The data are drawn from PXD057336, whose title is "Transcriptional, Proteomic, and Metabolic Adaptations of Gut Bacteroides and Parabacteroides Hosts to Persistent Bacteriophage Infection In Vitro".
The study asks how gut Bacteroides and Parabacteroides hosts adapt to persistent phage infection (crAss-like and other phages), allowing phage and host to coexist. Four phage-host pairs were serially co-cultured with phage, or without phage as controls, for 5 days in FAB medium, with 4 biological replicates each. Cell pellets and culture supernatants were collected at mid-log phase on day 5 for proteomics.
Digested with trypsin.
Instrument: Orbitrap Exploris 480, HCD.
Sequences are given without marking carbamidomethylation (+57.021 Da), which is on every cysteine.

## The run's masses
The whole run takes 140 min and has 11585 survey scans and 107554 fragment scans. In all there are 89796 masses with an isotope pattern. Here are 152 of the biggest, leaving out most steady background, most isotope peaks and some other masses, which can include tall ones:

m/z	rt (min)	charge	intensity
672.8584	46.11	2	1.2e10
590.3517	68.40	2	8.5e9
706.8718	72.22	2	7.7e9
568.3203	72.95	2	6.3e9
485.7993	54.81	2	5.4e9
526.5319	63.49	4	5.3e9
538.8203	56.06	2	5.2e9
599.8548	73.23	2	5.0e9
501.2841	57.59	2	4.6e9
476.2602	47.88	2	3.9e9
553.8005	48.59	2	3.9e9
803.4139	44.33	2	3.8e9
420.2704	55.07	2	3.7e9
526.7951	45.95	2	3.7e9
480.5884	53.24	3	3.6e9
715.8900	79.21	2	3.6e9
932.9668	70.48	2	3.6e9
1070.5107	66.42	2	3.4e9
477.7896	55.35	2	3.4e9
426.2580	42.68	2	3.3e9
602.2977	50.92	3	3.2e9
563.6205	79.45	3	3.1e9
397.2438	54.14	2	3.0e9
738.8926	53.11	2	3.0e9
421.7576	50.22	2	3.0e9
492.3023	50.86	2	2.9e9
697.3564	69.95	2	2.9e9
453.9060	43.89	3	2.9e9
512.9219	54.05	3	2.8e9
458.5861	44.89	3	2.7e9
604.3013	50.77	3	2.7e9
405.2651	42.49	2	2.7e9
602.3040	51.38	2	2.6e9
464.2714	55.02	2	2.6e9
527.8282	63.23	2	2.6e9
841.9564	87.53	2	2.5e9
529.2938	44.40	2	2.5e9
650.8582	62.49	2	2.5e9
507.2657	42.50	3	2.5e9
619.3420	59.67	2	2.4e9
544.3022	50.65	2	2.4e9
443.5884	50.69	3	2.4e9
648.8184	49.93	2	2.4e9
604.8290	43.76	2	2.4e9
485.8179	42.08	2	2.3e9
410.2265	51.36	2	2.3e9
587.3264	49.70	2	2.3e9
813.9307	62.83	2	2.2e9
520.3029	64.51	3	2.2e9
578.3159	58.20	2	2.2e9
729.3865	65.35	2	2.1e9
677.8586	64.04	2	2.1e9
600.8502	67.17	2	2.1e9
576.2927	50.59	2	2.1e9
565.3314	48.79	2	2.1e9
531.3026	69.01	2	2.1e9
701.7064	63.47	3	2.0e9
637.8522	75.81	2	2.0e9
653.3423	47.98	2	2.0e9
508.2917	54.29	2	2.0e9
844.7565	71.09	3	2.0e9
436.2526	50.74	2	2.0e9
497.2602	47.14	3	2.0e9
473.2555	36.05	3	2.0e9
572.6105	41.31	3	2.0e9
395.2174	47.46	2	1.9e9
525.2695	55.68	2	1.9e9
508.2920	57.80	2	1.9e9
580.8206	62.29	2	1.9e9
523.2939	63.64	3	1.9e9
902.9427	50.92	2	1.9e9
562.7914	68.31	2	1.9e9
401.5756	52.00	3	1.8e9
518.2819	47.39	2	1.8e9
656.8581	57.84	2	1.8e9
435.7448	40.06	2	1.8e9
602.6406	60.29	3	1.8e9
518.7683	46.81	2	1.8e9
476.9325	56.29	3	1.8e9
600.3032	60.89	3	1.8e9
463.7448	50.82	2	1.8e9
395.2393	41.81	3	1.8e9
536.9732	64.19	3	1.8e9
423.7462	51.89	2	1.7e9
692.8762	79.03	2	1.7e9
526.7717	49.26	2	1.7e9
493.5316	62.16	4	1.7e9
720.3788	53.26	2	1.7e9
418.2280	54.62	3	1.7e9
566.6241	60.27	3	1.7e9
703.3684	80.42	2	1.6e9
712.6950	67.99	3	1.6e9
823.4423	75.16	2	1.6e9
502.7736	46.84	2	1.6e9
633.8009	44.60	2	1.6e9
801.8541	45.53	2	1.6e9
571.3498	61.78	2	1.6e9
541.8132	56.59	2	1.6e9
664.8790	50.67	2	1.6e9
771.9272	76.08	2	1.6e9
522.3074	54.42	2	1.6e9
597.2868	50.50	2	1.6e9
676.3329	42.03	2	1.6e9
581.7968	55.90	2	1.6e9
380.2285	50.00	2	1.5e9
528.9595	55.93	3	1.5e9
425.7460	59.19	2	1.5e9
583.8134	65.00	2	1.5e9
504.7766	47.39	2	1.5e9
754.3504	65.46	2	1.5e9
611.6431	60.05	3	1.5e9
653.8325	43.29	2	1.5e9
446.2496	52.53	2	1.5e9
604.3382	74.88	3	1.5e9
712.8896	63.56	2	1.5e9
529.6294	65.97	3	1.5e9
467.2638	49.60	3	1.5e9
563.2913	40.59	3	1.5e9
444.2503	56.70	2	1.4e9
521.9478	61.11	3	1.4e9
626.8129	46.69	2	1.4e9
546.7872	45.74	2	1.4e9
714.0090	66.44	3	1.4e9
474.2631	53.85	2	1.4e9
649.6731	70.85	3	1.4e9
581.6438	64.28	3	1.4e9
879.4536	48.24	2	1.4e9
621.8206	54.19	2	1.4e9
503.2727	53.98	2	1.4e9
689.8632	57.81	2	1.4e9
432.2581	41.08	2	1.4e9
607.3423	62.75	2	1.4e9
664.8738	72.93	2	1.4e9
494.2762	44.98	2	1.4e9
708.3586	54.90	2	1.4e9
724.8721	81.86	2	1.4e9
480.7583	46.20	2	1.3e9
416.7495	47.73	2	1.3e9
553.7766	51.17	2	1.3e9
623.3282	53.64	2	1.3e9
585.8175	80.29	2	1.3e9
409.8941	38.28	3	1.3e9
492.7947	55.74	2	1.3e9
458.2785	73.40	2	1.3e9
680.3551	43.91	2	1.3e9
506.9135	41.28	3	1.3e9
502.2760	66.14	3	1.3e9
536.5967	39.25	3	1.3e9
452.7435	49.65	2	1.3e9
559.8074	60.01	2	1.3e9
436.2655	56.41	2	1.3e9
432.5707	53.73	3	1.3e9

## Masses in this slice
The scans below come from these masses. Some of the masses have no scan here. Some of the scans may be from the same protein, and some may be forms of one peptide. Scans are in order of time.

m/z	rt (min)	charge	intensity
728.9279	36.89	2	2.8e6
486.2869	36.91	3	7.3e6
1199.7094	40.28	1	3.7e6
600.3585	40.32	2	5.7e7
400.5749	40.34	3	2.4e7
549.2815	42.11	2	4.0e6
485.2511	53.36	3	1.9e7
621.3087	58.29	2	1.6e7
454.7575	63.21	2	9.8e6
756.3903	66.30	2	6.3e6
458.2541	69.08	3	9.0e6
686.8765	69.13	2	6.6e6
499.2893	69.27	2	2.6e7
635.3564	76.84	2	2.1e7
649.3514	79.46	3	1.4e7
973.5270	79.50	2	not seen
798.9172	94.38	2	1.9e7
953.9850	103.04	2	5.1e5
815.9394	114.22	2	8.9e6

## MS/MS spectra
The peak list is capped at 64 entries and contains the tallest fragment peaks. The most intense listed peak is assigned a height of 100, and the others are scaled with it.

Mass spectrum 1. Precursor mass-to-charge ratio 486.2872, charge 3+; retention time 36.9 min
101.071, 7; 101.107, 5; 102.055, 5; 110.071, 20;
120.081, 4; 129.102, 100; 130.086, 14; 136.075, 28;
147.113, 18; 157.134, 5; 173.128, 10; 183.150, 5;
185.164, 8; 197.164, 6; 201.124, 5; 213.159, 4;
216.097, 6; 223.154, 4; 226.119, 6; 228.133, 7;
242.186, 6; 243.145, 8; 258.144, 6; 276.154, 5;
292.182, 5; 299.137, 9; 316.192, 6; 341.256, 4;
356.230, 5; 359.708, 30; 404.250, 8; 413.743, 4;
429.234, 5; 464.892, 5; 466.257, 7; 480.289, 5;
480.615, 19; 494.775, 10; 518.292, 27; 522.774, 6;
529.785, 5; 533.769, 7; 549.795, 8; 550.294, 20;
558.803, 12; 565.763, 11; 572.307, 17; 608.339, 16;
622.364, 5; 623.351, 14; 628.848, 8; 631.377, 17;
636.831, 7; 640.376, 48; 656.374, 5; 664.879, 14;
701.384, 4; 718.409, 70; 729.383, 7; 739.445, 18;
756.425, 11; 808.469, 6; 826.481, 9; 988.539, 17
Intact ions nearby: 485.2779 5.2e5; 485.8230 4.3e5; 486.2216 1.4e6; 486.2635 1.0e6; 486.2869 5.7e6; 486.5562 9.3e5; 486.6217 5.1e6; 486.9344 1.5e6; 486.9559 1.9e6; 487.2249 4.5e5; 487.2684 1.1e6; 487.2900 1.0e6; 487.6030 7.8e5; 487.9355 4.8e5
Ion assignments: 101.071 (imm(Q)); 101.107 (a1); 102.055 (imm(E)); 129.102 (y1-H2O); 130.086 (y1-NH3); 147.113 (y1); 173.128 (SL-CO internal); 185.164 (LV-CO internal); 201.124 (SL internal); 213.159 (LV internal); 228.133 (VQ internal); 242.186 (b2); 243.145 (NK internal); 258.144 (y2-H2O); 276.154 (y2); 292.182 (b6(2+)); 316.192 (y5(2+)); 341.256 (b3); 356.230 (LNK internal); 359.708 (y6(2+)); 404.250 (y3); 413.743 (b9(2+)); 480.289 (precursor-H2O(3+)); 480.615 (precursor-NH3(3+)); 494.775 (y10(2+)); 518.292 (y4); 549.795 (y11-H2O(2+)); 550.294 (y11-NH3(2+)); 558.803 (y11(2+)); 608.339 (y12(2+)); 622.364 (b7-H2O); 623.351 (b7-NH3); 631.377 (y5); 640.376 (b7); 664.879 (y13(2+)); 701.384 (y6-NH3); 718.409 (y6); 739.445 (b8); 808.469 (b9-H2O); 826.481 (b9); 988.539 (y10)
Plausible peptides:
* KLVQGGGVSLNKEK	99%
Source protein: Tyrosine--tRNA ligase (tyrS, A0A415NBB0, Bacteroides intestinalis)

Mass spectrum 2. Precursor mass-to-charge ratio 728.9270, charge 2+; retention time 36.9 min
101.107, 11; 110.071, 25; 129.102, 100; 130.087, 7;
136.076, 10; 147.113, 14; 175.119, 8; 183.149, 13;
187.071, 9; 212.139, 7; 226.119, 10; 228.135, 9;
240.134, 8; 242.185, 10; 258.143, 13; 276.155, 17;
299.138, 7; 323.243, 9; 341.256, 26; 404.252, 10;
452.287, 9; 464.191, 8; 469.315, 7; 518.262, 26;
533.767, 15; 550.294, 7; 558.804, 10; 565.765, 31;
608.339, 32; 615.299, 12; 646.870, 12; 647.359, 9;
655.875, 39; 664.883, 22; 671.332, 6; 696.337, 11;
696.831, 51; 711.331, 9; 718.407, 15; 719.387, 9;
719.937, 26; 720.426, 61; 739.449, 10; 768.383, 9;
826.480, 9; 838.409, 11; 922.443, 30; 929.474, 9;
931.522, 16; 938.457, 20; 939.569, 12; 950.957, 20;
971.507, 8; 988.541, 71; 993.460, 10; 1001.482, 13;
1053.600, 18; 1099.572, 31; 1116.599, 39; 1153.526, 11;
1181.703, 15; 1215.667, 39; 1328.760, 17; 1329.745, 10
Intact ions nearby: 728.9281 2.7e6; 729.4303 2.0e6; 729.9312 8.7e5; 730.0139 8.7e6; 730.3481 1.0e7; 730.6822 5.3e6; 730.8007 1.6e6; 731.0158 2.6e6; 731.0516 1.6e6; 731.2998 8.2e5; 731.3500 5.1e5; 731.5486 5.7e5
Same neutral mass as scan 1, at another charge and at about the same time. Recurring here: that scan's y1, y2, y3, y6, y10, y11(2+), y12(2+) and y13(2+).
Ion assignments: 101.107 (a1); 129.102 (y1-H2O); 130.087 (y1-NH3); 147.113 (y1); 228.135 (VQ internal); 242.185 (b2); 258.143 (y2-H2O); 276.155 (y2); 323.243 (b3-H2O); 341.256 (b3); 404.252 (y3); 452.287 (b4-NH3); 469.315 (b4); 550.294 (y11-NH3(2+)); 558.804 (y11(2+)); 608.339 (y12(2+)); 646.870 (b13-H2O(2+)); 647.359 (b13-NH3(2+)); 655.875 (b13(2+)); 664.883 (y13(2+)); 718.407 (y6); 720.426 (precursor-NH3(2+)); 739.449 (b8); 826.480 (b9); 931.522 (y9); 939.569 (b10); 971.507 (y10-NH3); 988.541 (y10); 1053.600 (b11); 1099.572 (y11-NH3); 1116.599 (y11); 1181.703 (b12); 1215.667 (y12); 1328.760 (y13)
Plausible peptides:
* KLVQGGGVSLNKEK	99%
Source protein: Tyrosine--tRNA ligase (tyrS, A0A415NBB0, Bacteroides intestinalis)

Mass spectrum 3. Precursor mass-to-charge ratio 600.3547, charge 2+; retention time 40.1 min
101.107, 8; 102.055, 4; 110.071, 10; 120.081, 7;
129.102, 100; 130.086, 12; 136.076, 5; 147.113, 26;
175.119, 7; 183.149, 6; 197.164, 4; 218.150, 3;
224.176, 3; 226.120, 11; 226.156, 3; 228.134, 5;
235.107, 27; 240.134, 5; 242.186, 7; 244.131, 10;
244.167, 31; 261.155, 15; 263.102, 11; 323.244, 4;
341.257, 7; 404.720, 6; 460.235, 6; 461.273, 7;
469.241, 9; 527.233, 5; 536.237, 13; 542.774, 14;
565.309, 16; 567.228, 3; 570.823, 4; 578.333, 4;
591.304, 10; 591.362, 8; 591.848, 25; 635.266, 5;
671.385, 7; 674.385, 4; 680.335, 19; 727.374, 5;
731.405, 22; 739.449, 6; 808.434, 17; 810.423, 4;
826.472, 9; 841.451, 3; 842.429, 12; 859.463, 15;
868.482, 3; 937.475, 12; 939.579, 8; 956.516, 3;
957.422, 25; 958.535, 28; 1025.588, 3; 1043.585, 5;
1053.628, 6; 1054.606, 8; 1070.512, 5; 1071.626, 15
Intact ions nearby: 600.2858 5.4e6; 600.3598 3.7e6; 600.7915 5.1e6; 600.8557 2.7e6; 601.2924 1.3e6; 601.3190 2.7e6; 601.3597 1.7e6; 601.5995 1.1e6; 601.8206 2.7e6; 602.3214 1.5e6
Against scan 2, this peptide measures about 257.14 Da lighter. Recurring here: that scan's b2, b3, b8, b9, b10 and y1. Shifted by that mass: scan 2's y6 to 461.273 (y4 here), y9 to 674.385 (y7 here), y10 to 731.405 (y8 here), y11 to 859.463 (y9 here), y12 to 958.535 (y10 here).
Ion assignments: 101.107 (a1); 129.102 (y1-H2O); 130.086 (y1-NH3); 147.113 (y1); 224.176 (b2-H2O); 242.186 (b2); 244.131 (y2-NH3); 261.155 (y2); 323.244 (b3-H2O); 341.257 (b3); 461.273 (y4); 591.362 (precursor-H2O(2+)); 591.848 (precursor-NH3(2+)); 674.385 (y7); 731.405 (y8); 739.449 (b8); 826.472 (b9); 841.451 (y9-H2O); 842.429 (y9-NH3); 859.463 (y9); 939.579 (b10); 958.535 (y10); 1054.606 (y11-NH3); 1071.626 (y11)
Plausible peptides:
* KLVQGGGVSLNK	90%
Source protein: Tyrosine--tRNA ligase (tyrS, A0A415NBB0, Bacteroides intestinalis)
Probable second peptide in the scan: DFEKDFRDK (2+), giving 263.102 (b2); 565.309 (y4); 635.266 (b5); 680.335 (y5); 808.434 (y6); 937.475 (y7)

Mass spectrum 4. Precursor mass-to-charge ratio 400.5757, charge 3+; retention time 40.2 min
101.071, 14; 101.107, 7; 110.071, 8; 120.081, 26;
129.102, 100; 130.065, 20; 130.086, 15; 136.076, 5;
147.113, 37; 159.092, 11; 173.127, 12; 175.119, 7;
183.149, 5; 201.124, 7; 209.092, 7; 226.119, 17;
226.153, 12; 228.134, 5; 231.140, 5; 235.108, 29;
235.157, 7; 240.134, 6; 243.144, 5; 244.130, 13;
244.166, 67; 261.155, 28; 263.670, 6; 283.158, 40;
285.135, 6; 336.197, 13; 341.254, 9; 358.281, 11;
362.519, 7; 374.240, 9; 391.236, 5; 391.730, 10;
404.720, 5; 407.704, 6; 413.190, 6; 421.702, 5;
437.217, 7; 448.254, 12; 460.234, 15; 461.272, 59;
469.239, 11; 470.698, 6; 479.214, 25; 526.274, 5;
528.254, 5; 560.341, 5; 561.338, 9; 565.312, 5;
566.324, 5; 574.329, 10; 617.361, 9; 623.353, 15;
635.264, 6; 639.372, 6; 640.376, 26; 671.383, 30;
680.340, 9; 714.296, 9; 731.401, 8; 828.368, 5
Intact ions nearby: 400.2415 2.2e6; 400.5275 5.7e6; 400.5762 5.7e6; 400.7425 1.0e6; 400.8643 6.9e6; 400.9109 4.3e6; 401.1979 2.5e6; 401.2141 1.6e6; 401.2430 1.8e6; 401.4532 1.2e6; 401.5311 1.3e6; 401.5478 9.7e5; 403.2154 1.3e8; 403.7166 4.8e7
Same neutral mass as scan 3, in a different charge state and at about the same time. The peaks in common include scan 3's b3, y1, y2, y4 and y8.
Ion assignments: 101.071 (imm(Q)); 101.107 (a1); 129.102 (y1-H2O); 130.086 (y1-NH3); 147.113 (y1); 226.153 (b4-H2O(2+)); 231.140 (y4(2+)); 235.157 (b4(2+)); 243.144 (y2-H2O); 244.130 (y2-NH3); 261.155 (y2); 263.670 (b5(2+)); 341.254 (b3); 374.240 (y3); 461.272 (y4); 560.341 (y5); 566.324 (b6-NH3); 617.361 (y6); 623.353 (b7-NH3); 640.376 (b7); 731.401 (y8)
Plausible peptides:
* KLVQGGGVSLNK	99%
Source protein: Tyrosine--tRNA ligase (tyrS, A0A415NBB0, Bacteroides intestinalis)

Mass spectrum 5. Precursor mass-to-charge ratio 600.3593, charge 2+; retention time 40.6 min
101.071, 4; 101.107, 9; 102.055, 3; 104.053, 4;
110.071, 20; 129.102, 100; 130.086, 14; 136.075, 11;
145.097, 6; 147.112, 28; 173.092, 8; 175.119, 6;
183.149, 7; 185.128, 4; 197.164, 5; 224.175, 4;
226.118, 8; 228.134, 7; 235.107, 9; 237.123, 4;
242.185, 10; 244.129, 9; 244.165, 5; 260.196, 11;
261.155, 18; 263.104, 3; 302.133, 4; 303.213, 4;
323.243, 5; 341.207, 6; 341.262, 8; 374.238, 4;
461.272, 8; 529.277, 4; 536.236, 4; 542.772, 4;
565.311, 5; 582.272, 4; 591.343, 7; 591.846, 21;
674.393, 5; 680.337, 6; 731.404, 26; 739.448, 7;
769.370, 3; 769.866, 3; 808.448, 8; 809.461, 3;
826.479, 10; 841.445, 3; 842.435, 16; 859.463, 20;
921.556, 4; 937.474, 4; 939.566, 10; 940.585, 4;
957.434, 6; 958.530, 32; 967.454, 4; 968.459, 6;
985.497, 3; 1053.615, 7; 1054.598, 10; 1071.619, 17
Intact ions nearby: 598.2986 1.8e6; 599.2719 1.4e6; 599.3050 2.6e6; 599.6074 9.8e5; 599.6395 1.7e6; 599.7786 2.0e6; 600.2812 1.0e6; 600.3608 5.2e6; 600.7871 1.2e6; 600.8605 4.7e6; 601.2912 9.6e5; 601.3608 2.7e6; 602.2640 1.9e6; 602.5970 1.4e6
The same neutral mass as scan 4, at another charge and at about the same time. Shared peaks include scan 4's y1, y2, y3, y4 and y8.
Ion assignments: 101.071 (imm(Q)); 101.107 (a1); 129.102 (y1-H2O); 130.086 (y1-NH3); 147.112 (y1); 224.175 (b2-H2O); 228.134 (VQ internal); 242.185 (b2); 244.129 (y2-NH3); 261.155 (y2); 323.243 (b3-H2O); 374.238 (y3); 461.272 (y4); 591.846 (precursor-NH3(2+)); 674.393 (y7); 731.404 (y8); 739.448 (b8); 809.461 (b9-NH3); 826.479 (b9); 841.445 (y9-H2O); 842.435 (y9-NH3); 859.463 (y9); 921.556 (b10-H2O); 939.566 (b10); 958.530 (y10); 1053.615 (b11); 1054.598 (y11-NH3); 1071.619 (y11)
Plausible peptides:
* KLVQGGGVSLNK	99%
Source protein: Tyrosine--tRNA ligase (tyrS, A0A415NBB0, Bacteroides intestinalis)

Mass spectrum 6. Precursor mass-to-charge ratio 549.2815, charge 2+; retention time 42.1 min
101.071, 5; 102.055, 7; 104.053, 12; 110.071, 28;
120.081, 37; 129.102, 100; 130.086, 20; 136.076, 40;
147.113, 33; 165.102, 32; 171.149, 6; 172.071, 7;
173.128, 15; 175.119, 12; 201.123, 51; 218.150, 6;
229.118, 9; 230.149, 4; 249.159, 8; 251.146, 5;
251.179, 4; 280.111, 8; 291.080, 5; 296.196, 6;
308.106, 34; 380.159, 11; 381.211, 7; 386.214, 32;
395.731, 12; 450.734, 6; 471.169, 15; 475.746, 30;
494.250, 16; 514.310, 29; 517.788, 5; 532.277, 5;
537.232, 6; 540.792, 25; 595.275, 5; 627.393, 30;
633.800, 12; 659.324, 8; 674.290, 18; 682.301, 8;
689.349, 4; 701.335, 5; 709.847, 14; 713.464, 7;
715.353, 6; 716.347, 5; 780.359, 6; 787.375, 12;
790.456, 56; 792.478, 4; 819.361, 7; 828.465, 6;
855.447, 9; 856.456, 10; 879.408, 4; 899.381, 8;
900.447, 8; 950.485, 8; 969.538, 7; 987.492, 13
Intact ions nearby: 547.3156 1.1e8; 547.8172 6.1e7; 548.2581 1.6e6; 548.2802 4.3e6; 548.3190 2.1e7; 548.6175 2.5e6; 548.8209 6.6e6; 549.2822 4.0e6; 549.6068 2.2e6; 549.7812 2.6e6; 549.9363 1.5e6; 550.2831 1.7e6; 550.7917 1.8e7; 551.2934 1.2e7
Ion assignments: 120.081 (imm(F)); 136.076 (imm(Y)); 175.119 (y1); 280.111 (a2); 308.106 (b2); 386.214 (y3); 395.731 (y6(2+)); 471.169 (b3); 475.746 (y7(2+)); 514.310 (y4); 627.393 (y5); 790.456 (y6); 950.485 (y7)
Plausible peptides:
* FCYIKPNR	99%
Source protein: Nuclease SbcCD subunit D (sbcD, A0A6N2S5B1, Bacteroides intestinalis)

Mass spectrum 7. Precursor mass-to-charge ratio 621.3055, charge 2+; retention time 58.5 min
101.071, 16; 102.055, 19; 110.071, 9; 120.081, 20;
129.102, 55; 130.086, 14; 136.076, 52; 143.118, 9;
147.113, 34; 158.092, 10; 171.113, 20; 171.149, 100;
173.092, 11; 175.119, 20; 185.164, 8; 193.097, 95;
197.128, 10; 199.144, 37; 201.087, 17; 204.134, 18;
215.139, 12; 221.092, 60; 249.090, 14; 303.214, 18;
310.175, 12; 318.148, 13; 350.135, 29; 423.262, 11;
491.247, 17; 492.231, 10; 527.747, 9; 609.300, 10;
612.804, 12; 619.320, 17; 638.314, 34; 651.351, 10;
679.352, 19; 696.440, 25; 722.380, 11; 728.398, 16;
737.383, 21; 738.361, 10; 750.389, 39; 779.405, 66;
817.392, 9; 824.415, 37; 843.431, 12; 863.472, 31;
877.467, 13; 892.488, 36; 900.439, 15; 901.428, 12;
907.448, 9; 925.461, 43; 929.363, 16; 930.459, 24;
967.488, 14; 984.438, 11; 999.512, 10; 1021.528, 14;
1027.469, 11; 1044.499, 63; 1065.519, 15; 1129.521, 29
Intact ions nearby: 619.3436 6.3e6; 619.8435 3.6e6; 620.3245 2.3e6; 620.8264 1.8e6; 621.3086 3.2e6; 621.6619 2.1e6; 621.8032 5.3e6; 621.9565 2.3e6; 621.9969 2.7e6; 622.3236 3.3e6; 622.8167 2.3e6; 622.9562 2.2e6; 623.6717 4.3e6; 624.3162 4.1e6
Ion assignments: 102.055 (imm(E)); 129.102 (y1-H2O); 130.086 (y1-NH3); 136.076 (imm(Y)); 147.113 (y1); 193.097 (a2); 221.092 (b2); 350.135 (b3); 423.262 (y3); 612.804 (precursor-NH3(2+)); 651.351 (y5); 722.380 (y6); 779.405 (y7); 892.488 (y8); 1021.528 (y9)
Plausible peptides:
* GYELGANNYIK	90%
Source protein: Putative transcriptional regulatory protein RprY (HMPREF2531_00175, A0A139LVB2, Bacteroides intestinalis)
Probable second peptide in the scan: IGM(+15.99)TSVFSAEGK (2+), giving 171.113 (b2); 204.134 (y2); 318.148 (b3); 491.247 (y5); 638.314 (y6); 737.383 (y7); 824.415 (y8); 925.461 (y9); 1129.521 (y11)

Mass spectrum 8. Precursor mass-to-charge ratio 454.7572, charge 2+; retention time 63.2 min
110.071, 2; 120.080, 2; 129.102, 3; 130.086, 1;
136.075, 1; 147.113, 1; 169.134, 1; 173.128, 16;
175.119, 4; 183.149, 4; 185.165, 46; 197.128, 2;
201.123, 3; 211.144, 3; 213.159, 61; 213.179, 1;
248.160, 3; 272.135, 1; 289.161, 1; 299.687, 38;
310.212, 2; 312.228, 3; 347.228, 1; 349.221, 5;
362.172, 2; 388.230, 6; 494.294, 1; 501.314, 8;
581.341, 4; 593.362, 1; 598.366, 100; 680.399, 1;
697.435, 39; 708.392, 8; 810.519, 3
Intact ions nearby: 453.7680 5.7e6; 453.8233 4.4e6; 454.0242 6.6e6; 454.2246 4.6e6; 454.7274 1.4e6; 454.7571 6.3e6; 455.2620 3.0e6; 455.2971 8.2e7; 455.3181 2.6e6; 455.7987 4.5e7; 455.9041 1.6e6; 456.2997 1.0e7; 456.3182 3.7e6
Ion assignments: 120.080 (imm(F)); 129.102 (y1-H2O); 130.086 (y1-NH3); 147.113 (y1); 173.128 (a2); 201.123 (b2); 248.160 (y2); 347.228 (y3); 494.294 (y4); 593.362 (y5); 708.392 (y6)
Plausible peptides:
* SLDVFVTK	90%
Source protein: Putative transcriptional regulatory protein RprY (HMPREF2531_00175, A0A139LVB2, Bacteroides intestinalis)
Probable second peptide in the scan: VIVPLVNR (2+), giving 175.119 (y1); 213.159 (b2); 289.161 (y2); 312.228 (b3); 388.230 (y3); 501.314 (y4); 598.366 (y5); 697.435 (y6); 810.519 (y7)

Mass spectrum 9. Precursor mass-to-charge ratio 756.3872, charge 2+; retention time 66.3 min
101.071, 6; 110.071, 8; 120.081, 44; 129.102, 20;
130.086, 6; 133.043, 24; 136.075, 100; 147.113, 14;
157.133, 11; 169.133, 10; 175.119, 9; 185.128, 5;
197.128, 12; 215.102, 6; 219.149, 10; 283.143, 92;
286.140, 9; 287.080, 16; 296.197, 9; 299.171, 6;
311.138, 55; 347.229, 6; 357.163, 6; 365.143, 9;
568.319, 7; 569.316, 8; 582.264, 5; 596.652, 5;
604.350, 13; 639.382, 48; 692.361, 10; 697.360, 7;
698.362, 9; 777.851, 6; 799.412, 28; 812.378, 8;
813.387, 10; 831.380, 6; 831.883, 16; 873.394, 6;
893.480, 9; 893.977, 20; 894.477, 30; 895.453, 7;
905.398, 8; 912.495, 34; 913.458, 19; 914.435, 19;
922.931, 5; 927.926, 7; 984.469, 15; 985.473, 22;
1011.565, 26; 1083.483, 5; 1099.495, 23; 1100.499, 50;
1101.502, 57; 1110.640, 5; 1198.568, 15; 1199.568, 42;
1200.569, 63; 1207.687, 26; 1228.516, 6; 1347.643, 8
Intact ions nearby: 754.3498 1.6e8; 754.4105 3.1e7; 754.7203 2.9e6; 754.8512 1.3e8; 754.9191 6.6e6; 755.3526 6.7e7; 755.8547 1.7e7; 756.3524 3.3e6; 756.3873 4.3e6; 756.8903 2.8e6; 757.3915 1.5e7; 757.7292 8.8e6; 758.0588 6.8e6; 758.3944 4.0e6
Ion assignments: 129.102 (y1-H2O); 130.086 (y1-NH3); 133.043 (imm(C(cam))); 147.113 (y1); 287.080 (b3-H2O); 604.350 (y12(2+)); 639.382 (y7); 799.412 (y8); 873.394 (b8); 912.495 (y9); 1011.565 (y10); 1110.640 (y11); 1207.687 (y12); 1347.643 (b14-H2O)
Plausible peptides:
* GSCPVVLCPPGAGIK	99%
Source protein: Acetylxylan esterase (EAJ06_14560, A0A414ZXL5, Bacteroides intestinalis)

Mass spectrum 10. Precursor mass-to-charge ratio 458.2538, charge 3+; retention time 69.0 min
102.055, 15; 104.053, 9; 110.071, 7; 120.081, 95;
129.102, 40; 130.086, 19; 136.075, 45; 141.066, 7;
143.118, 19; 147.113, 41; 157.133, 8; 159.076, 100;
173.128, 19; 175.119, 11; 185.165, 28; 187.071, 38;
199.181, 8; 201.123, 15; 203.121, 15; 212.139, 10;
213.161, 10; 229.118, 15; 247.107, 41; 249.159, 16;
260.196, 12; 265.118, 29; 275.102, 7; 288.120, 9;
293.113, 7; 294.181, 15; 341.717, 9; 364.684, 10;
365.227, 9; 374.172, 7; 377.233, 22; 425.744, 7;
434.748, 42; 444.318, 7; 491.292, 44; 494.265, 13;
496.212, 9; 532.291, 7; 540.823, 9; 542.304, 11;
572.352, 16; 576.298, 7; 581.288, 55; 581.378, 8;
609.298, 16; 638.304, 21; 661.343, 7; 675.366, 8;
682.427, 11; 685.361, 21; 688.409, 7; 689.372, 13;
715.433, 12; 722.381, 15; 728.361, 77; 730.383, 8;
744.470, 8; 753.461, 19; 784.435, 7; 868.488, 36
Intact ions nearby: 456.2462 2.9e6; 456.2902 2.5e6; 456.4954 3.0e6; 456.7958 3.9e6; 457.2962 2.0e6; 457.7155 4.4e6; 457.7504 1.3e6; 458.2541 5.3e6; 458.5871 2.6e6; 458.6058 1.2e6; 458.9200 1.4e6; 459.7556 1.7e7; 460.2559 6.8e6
Ion assignments: 102.055 (a1); 110.071 (imm(H)); 129.102 (y1-H2O); 130.086 (y1-NH3); 136.075 (imm(Y)); 147.113 (y1); 260.196 (y2); 265.118 (a2); 275.102 (b2-H2O); 288.120 (DAT internal); 293.113 (b2); 341.717 (y6(2+)); 374.172 (b3-H2O); 377.233 (y7(2+)); 425.744 (y8-H2O(2+)); 434.748 (y8(2+)); 444.318 (y4); 491.292 (y9(2+)); 540.823 (y10(2+)); 581.378 (y5); 682.427 (y6); 753.461 (y7); 868.488 (y8)
Plausible peptides:
* EYVLDATHAILK	99%
Source protein: Putative transcriptional regulatory protein RprY (HMPREF2531_00175, A0A139LVB2, Bacteroides intestinalis)

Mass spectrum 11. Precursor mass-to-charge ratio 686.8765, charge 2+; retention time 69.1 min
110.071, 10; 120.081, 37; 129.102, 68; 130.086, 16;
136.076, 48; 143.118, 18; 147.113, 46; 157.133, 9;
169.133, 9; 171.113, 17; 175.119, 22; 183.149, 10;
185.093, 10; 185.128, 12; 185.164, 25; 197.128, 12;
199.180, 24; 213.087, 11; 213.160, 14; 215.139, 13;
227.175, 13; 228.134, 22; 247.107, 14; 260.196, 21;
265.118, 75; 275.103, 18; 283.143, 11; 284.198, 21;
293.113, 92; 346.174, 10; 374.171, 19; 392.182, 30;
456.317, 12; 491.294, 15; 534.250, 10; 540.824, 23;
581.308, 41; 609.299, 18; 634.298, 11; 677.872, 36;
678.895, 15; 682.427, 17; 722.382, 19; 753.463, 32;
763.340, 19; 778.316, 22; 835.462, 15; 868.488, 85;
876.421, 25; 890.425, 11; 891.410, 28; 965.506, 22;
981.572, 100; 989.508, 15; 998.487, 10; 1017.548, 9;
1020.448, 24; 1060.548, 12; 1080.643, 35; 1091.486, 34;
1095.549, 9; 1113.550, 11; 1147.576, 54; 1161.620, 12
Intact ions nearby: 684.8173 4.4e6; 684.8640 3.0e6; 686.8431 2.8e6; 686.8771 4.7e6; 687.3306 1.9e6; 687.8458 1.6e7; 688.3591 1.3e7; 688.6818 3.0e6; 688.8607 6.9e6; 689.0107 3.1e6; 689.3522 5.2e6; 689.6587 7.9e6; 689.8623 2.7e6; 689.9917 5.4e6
The same neutral mass as scan 10, at another charge and at about the same time. Shared peaks include that scan's b2, y1, y2, y6, y7, y8, y9(2+) and y10(2+).
Ion assignments: 110.071 (imm(H)); 129.102 (y1-H2O); 130.086 (y1-NH3); 136.076 (imm(Y)); 147.113 (y1); 157.133 (AI-CO internal); 185.128 (AI internal); 185.164 (VL-CO internal); 199.180 (IL-CO internal); 213.160 (VL internal); 227.175 (IL internal); 260.196 (y2); 265.118 (a2); 275.103 (b2-H2O); 293.113 (b2); 374.171 (b3-H2O); 392.182 (b3); 491.294 (y9(2+)); 540.824 (y10(2+)); 677.872 (precursor-H2O(2+)); 682.427 (y6); 753.463 (y7); 868.488 (y8); 981.572 (y9); 1080.643 (y10); 1095.549 (b10-H2O); 1113.550 (b10)
Plausible peptides:
* EYVLDATHAILK	99%
Source protein: Putative transcriptional regulatory protein RprY (HMPREF2531_00175, A0A139LVB2, Bacteroides intestinalis)
Probable second peptide in the scan: VQSALLEAMQER (2+), giving 175.119 (y1); 228.134 (b2); 634.298 (y5); 763.340 (y6); 876.421 (y7); 989.508 (y8); 1060.548 (y9); 1147.576 (y10)

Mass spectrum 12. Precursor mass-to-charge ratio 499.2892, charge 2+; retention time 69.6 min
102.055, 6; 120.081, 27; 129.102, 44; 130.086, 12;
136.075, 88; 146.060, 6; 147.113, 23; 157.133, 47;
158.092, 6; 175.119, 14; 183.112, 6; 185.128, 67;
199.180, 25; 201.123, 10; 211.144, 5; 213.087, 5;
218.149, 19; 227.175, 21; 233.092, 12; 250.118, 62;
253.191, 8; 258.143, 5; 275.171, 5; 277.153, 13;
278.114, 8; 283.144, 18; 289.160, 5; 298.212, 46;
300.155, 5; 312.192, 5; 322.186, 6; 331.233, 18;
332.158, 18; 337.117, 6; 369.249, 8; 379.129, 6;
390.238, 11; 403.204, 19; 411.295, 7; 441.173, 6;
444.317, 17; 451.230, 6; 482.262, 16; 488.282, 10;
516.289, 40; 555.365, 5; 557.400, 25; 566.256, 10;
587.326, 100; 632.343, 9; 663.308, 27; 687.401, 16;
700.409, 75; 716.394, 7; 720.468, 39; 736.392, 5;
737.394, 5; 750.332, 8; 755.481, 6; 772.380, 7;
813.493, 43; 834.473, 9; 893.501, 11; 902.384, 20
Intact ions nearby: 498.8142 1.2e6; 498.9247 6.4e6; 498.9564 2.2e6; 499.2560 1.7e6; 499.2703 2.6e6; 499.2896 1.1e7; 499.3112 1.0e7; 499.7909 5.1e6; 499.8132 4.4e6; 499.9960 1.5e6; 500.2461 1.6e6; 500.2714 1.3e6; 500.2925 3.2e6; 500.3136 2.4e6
Ion assignments: 129.102 (y1-H2O); 130.086 (y1-NH3); 136.075 (imm(Y)); 147.113 (y1); 201.123 (y2-NH3); 218.149 (y2); 250.118 (a2); 278.114 (b2); 298.212 (IIA internal); 331.233 (y3); 390.238 (YLI internal); 411.295 (LIIA internal); 441.173 (b3); 444.317 (y4); 557.400 (y5); 720.468 (y6)
Plausible peptides:
* NYYLIIAK	75%
* NYYLLIAK	20%
I/L variants: identical fragment masses.
Source protein: Tyrosine--tRNA ligase (tyrS, A0A415NBB0, Bacteroides intestinalis)
Probable second peptide in the scan: FKGLGEISPDEFR (3+), giving 175.119 (y1); 322.186 (y2); 451.230 (y3); 566.256 (y4); 632.343 (b6); 663.308 (y5)

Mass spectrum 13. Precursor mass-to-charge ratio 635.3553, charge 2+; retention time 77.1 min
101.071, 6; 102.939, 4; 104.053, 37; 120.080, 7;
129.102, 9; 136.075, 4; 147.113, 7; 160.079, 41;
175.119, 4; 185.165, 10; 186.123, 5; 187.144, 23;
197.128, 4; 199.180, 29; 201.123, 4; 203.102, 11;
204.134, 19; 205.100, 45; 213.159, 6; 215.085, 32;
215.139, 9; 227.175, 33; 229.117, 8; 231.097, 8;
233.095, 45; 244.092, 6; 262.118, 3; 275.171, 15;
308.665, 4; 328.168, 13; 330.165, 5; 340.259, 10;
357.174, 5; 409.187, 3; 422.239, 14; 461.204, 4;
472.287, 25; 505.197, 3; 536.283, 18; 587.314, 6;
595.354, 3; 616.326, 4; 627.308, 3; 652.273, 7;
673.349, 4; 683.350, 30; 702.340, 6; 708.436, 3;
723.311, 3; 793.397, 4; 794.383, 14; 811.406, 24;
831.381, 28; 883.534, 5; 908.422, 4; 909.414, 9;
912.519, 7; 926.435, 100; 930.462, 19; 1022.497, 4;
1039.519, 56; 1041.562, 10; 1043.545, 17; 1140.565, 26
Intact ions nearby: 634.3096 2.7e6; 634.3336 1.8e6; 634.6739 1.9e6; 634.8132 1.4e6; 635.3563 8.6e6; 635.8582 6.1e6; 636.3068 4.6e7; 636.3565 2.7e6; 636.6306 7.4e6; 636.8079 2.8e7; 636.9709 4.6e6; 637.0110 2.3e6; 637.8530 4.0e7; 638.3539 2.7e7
Ion assignments: 175.119 (y1); 199.180 (a2); 227.175 (b2); 340.259 (b3); 472.287 (y4); 587.314 (y5); 702.340 (y6); 831.381 (y7); 1043.545 (y9)
Plausible peptides:
* LLLVEDDPSLR	99%
Source protein: Putative transcriptional regulatory protein RprY (HMPREF2531_00175, A0A139LVB2, Bacteroides intestinalis)
Probable second peptide in the scan: MTIDQFNFAGK (2+), giving 147.113 (y1); 204.134 (y2); 233.095 (b2); 275.171 (y3); 422.239 (y4); 461.204 (b4); 536.283 (y5); 683.350 (y6); 811.406 (y7); 926.435 (y8); 1039.519 (y9); 1140.565 (y10)

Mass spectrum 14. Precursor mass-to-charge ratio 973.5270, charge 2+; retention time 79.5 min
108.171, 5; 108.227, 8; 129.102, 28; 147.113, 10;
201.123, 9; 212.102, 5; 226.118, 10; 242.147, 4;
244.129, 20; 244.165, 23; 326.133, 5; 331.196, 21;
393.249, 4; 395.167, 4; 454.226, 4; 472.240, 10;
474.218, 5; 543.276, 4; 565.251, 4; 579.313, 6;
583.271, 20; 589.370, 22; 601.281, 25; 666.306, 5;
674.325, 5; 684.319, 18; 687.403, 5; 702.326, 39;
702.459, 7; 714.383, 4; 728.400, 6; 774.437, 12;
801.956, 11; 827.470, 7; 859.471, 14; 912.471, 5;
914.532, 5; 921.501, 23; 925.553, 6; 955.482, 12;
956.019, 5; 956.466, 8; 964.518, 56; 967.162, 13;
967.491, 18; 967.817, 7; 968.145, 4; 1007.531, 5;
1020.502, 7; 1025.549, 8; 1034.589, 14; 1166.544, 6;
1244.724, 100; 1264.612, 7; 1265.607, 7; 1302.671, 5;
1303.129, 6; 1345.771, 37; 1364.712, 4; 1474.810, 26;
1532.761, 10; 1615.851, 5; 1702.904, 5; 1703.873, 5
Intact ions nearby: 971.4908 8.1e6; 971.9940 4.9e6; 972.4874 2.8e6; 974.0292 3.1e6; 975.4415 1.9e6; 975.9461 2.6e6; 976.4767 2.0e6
Ion assignments: 129.102 (y1-H2O); 147.113 (y1); 201.123 (a2); 244.129 (DK internal); 244.165 (y2); 326.133 (b3-H2O); 331.196 (y3); 454.226 (b4-H2O); 472.240 (b4); 474.218 (DKET internal); 583.271 (b5-H2O); 601.281 (b5); 684.319 (b6-H2O); 687.403 (y7); 702.326 (b6); 774.437 (y8); 801.956 (y15(2+)); 859.471 (y16(2+)); 912.471 (b8); 921.501 (y9); 964.518 (precursor-H2O(2+)); 1007.531 (b9-H2O); 1025.549 (b9); 1034.589 (y10); 1244.724 (y12); 1345.771 (y13); 1474.810 (y14); 1615.851 (b15)
Plausible peptides:
* EVDKETPIIFSSGLVSPK	99%
Source protein: Putative transcriptional regulatory protein RprY (HMPREF2531_00175, A0A139LVB2, Bacteroides intestinalis)

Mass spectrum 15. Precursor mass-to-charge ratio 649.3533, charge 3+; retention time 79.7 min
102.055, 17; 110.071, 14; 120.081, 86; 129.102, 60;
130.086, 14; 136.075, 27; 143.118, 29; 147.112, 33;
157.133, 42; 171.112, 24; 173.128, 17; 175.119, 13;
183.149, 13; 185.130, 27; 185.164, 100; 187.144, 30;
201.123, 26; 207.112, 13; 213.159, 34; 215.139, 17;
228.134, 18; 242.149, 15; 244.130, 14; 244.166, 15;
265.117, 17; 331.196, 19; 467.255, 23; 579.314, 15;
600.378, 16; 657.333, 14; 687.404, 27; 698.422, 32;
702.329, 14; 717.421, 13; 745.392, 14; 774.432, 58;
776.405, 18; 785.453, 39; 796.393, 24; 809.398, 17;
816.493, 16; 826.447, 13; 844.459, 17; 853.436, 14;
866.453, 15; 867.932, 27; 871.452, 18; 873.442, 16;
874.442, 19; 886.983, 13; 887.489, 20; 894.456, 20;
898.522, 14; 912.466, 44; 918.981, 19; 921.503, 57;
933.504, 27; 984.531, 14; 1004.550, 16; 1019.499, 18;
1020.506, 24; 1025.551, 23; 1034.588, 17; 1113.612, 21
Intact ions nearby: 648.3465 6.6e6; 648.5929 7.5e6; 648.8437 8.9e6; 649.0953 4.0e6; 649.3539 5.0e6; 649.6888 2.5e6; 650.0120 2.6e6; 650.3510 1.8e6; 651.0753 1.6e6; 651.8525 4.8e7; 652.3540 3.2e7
Same neutral mass as scan 14, at another charge and at about the same time. Shared peaks include that scan's b9, y1, y2, y3, y7, y8, y9 and y10.
Ion assignments: 102.055 (a1); 120.081 (imm(F)); 129.102 (y1-H2O); 130.086 (y1-NH3); 147.112 (y1); 201.123 (a2); 244.166 (y2); 331.196 (y3); 687.404 (y7); 702.329 (b6); 774.432 (y8); 894.456 (b8-H2O); 912.466 (b8); 921.503 (y9); 1025.551 (b9); 1034.588 (y10)
Plausible peptides:
* EVDKETPIIFSSGLVSPK	99%
Source protein: Putative transcriptional regulatory protein RprY (HMPREF2531_00175, A0A139LVB2, Bacteroides intestinalis)

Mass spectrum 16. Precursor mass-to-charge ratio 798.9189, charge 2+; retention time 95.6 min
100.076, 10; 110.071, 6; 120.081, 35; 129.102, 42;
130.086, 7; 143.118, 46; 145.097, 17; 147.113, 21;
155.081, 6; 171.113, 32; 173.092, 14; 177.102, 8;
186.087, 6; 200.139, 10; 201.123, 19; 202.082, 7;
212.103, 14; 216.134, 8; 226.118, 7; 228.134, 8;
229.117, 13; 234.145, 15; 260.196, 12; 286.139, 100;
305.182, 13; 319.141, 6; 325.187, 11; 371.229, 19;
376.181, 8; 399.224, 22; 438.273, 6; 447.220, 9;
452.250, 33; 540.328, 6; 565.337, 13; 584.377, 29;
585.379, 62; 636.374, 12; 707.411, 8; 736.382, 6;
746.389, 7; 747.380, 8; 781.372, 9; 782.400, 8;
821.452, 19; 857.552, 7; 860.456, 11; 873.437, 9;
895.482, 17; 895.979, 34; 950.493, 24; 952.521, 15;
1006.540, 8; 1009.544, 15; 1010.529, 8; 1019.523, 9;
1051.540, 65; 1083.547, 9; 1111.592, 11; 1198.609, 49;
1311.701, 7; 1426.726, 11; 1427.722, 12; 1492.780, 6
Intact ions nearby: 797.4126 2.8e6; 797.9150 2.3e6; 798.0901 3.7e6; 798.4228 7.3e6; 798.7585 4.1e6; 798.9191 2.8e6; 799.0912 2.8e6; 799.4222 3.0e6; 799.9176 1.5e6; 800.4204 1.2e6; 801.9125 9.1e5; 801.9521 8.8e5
Ion assignments: 120.081 (imm(F)); 129.102 (y1-H2O); 130.086 (y1-NH3); 143.118 (a2); 147.113 (y1); 171.113 (b2); 186.087 (NA internal); 201.123 (DL-CO internal); 216.134 (y2-H2O); 229.117 (DL internal); 234.145 (y2); 286.139 (b3); 305.182 (y3); 371.229 (a4); 399.224 (b4); 452.250 (y4); 565.337 (y5); 636.374 (y6); 707.411 (y7); 821.452 (y8); 950.493 (y9); 1051.540 (y10); 1198.609 (y11); 1311.701 (y12); 1426.726 (y13); 1427.722 (y13+i)
Plausible peptides:
* AVDLFTENAAIFASK	99%
Source protein: Tyrosine--tRNA ligase (tyrS, A0A415NBB0, Bacteroides intestinalis)

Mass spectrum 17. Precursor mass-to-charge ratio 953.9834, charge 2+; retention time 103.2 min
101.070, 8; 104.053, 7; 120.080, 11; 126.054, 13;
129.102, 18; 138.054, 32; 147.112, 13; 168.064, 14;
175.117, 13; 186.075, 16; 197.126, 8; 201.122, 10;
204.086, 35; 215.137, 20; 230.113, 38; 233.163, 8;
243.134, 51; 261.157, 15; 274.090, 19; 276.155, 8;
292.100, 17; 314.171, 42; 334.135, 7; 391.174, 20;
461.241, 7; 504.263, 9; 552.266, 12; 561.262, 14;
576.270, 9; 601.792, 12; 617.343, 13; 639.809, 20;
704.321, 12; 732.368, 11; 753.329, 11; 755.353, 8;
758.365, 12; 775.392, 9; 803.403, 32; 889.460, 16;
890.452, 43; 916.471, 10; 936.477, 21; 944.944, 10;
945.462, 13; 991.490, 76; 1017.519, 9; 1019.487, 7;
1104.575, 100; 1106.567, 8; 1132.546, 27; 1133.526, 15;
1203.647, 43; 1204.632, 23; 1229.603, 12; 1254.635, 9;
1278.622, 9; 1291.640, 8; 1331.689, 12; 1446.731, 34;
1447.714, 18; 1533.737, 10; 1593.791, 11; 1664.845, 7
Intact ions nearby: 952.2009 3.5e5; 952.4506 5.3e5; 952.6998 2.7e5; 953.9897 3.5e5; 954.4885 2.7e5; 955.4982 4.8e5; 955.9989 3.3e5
Ion assignments: 101.070 (imm(Q)); 120.080 (imm(F)); 129.102 (y1-H2O); 147.112 (y1); 215.137 (a2); 243.134 (b2); 276.155 (y2); 314.171 (b3); 461.241 (b4); 504.263 (y4); 576.270 (b5); 617.343 (y5); 704.321 (b6); 732.368 (y6); 775.392 (a7); 803.403 (b7); 890.452 (y8); 916.471 (b8); 945.462 (precursor-NH3(2+)); 991.490 (y9); 1017.519 (b9); 1104.575 (b10); 1203.647 (y11); 1331.689 (y12); 1446.731 (y13); 1593.791 (y14); 1664.845 (y15)
Plausible peptides:
* LEAFDQVITSADLLDEK	99%
Source protein: Tyrosine--tRNA ligase (tyrS, A0A415NBB0, Bacteroides intestinalis)

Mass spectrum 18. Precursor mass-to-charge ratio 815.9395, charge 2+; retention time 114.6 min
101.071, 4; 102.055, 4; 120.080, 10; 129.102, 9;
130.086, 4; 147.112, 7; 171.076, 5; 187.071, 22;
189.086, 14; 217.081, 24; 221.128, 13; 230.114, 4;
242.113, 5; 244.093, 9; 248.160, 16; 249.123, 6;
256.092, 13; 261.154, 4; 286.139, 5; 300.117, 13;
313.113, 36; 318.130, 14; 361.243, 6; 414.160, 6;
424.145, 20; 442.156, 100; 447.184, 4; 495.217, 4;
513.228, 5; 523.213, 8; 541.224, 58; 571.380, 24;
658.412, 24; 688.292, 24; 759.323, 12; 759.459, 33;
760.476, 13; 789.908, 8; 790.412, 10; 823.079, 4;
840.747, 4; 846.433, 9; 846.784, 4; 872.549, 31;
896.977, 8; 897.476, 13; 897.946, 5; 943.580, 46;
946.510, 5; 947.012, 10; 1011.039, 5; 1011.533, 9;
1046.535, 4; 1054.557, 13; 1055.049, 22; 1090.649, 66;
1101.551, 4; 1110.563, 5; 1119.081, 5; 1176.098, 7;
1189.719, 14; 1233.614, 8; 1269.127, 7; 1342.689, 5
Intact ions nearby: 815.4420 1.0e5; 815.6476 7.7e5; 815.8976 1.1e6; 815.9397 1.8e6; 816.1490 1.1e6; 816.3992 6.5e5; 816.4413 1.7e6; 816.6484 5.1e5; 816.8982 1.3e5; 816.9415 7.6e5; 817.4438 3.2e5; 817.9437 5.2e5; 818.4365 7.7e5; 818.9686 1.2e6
Ion assignments: 102.055 (imm(E)); 120.080 (imm(F)); 129.102 (y1-H2O); 130.086 (y1-NH3); 147.112 (y1); 171.076 (a2); 187.071 (GE internal); 189.086 (TS internal); 244.093 (GGE internal); 248.160 (y2); 256.092 (b3); 286.139 (GEV internal); 313.113 (b4); 361.243 (y3); 414.160 (a5); 424.145 (b5-H2O); 442.156 (b5); 513.228 (a6); 523.213 (b6-H2O); 541.224 (b6); 571.380 (y5); 658.412 (y6); 688.292 (b7); 759.323 (b8); 759.459 (y7); 872.549 (y8); 943.580 (y9); 1090.649 (y10); 1189.719 (y11)
Plausible peptides:
* TN(-17.03)GGEVFALTSPLITK	70%
Source protein: Tyrosine--tRNA ligase (tyrS, A0A415NBB0, Bacteroides intestinalis), if the peptide is right

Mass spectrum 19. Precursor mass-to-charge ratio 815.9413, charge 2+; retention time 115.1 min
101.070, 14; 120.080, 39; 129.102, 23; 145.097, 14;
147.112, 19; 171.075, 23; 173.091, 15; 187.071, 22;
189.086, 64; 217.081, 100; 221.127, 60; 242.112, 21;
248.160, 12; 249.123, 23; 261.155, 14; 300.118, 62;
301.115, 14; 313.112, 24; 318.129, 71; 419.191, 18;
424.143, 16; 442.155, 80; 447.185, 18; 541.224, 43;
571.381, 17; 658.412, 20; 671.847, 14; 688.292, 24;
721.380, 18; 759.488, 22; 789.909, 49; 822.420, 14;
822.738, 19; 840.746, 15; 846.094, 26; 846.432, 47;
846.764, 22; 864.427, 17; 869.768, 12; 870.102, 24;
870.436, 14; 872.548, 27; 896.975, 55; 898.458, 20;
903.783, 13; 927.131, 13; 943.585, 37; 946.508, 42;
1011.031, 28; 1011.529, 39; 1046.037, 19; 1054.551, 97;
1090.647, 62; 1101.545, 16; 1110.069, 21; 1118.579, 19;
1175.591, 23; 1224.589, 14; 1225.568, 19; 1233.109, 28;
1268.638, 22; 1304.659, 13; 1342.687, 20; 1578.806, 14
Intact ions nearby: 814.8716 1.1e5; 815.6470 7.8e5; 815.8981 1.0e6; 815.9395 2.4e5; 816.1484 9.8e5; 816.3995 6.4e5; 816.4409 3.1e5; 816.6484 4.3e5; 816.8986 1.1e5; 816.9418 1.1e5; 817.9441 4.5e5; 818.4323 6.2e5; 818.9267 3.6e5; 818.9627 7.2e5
Ion assignments: 120.080 (imm(F)); 129.102 (y1-H2O); 147.112 (y1); 171.075 (a2); 248.160 (y2); 313.112 (b4); 424.143 (b5-H2O); 442.155 (b5); 541.224 (b6); 571.381 (y5); 658.412 (y6); 688.292 (b7); 872.548 (y8); 943.585 (y9); 1090.647 (y10)
Plausible peptides:
* TN(-17.03)GGEVFALTSPLITK	70%
Source protein: Tyrosine--tRNA ligase (tyrS, A0A415NBB0, Bacteroides intestinalis), if the peptide is right

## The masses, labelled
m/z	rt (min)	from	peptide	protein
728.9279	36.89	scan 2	KLVQGGGVSLNKEK	tyrS
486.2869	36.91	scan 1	KLVQGGGVSLNKEK	tyrS
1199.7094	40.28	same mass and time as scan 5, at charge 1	KLVQGGGVSLNK	tyrS
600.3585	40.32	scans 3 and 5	KLVQGGGVSLNK	tyrS
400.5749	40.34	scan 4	KLVQGGGVSLNK	tyrS
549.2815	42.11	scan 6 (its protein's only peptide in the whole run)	FCYIKPNR	sbcD (rests on one peptide)
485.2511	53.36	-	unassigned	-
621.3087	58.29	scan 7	GYELGANNYIK	Putative transcriptional regulatory protein RprY (A0A139LVB2)
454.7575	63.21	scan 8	SLDVFVTK	Putative transcriptional regulatory protein RprY (A0A139LVB2)
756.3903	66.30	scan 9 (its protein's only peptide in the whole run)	GSCPVVLCPPGAGIK	Acetylxylan esterase (A0A414ZXL5) (rests on one peptide)
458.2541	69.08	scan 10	EYVLDATHAILK	Putative transcriptional regulatory protein RprY (A0A139LVB2)
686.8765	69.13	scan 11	EYVLDATHAILK	Putative transcriptional regulatory protein RprY (A0A139LVB2)
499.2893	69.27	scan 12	NYYLIIAK (I or L uncertain)	tyrS
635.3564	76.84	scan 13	LLLVEDDPSLR	Putative transcriptional regulatory protein RprY (A0A139LVB2)
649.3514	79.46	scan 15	EVDKETPIIFSSGLVSPK	Putative transcriptional regulatory protein RprY (A0A139LVB2)
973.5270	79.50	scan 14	EVDKETPIIFSSGLVSPK	Putative transcriptional regulatory protein RprY (A0A139LVB2)
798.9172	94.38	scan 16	AVDLFTENAAIFASK	tyrS
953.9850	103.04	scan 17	LEAFDQVITSADLLDEK	tyrS
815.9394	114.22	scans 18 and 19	TN(-17.03)GGEVFALTSPLITK (uncertain)	tyrS, if the peptide is right

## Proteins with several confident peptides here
- Scans 1, 2, 3, 4, 5, 12, 16 and 17: 5 peptides of Tyrosine--tRNA ligase (tyrS, A0A415NBB0, Bacteroides intestinalis). These scans cover residues 364-378, 383-413 and 423-430 of its 430 residues. Scans 18 and 19 may belong here too.
- Scans 7, 8, 10, 11, 13, 14 and 15: 5 peptides of Putative transcriptional regulatory protein RprY (HMPREF2531_00175, A0A139LVB2, Bacteroides intestinalis). These scans cover residues 6-16, 73-90, 95-105, 141-152 and 201-208 of its 235 residues.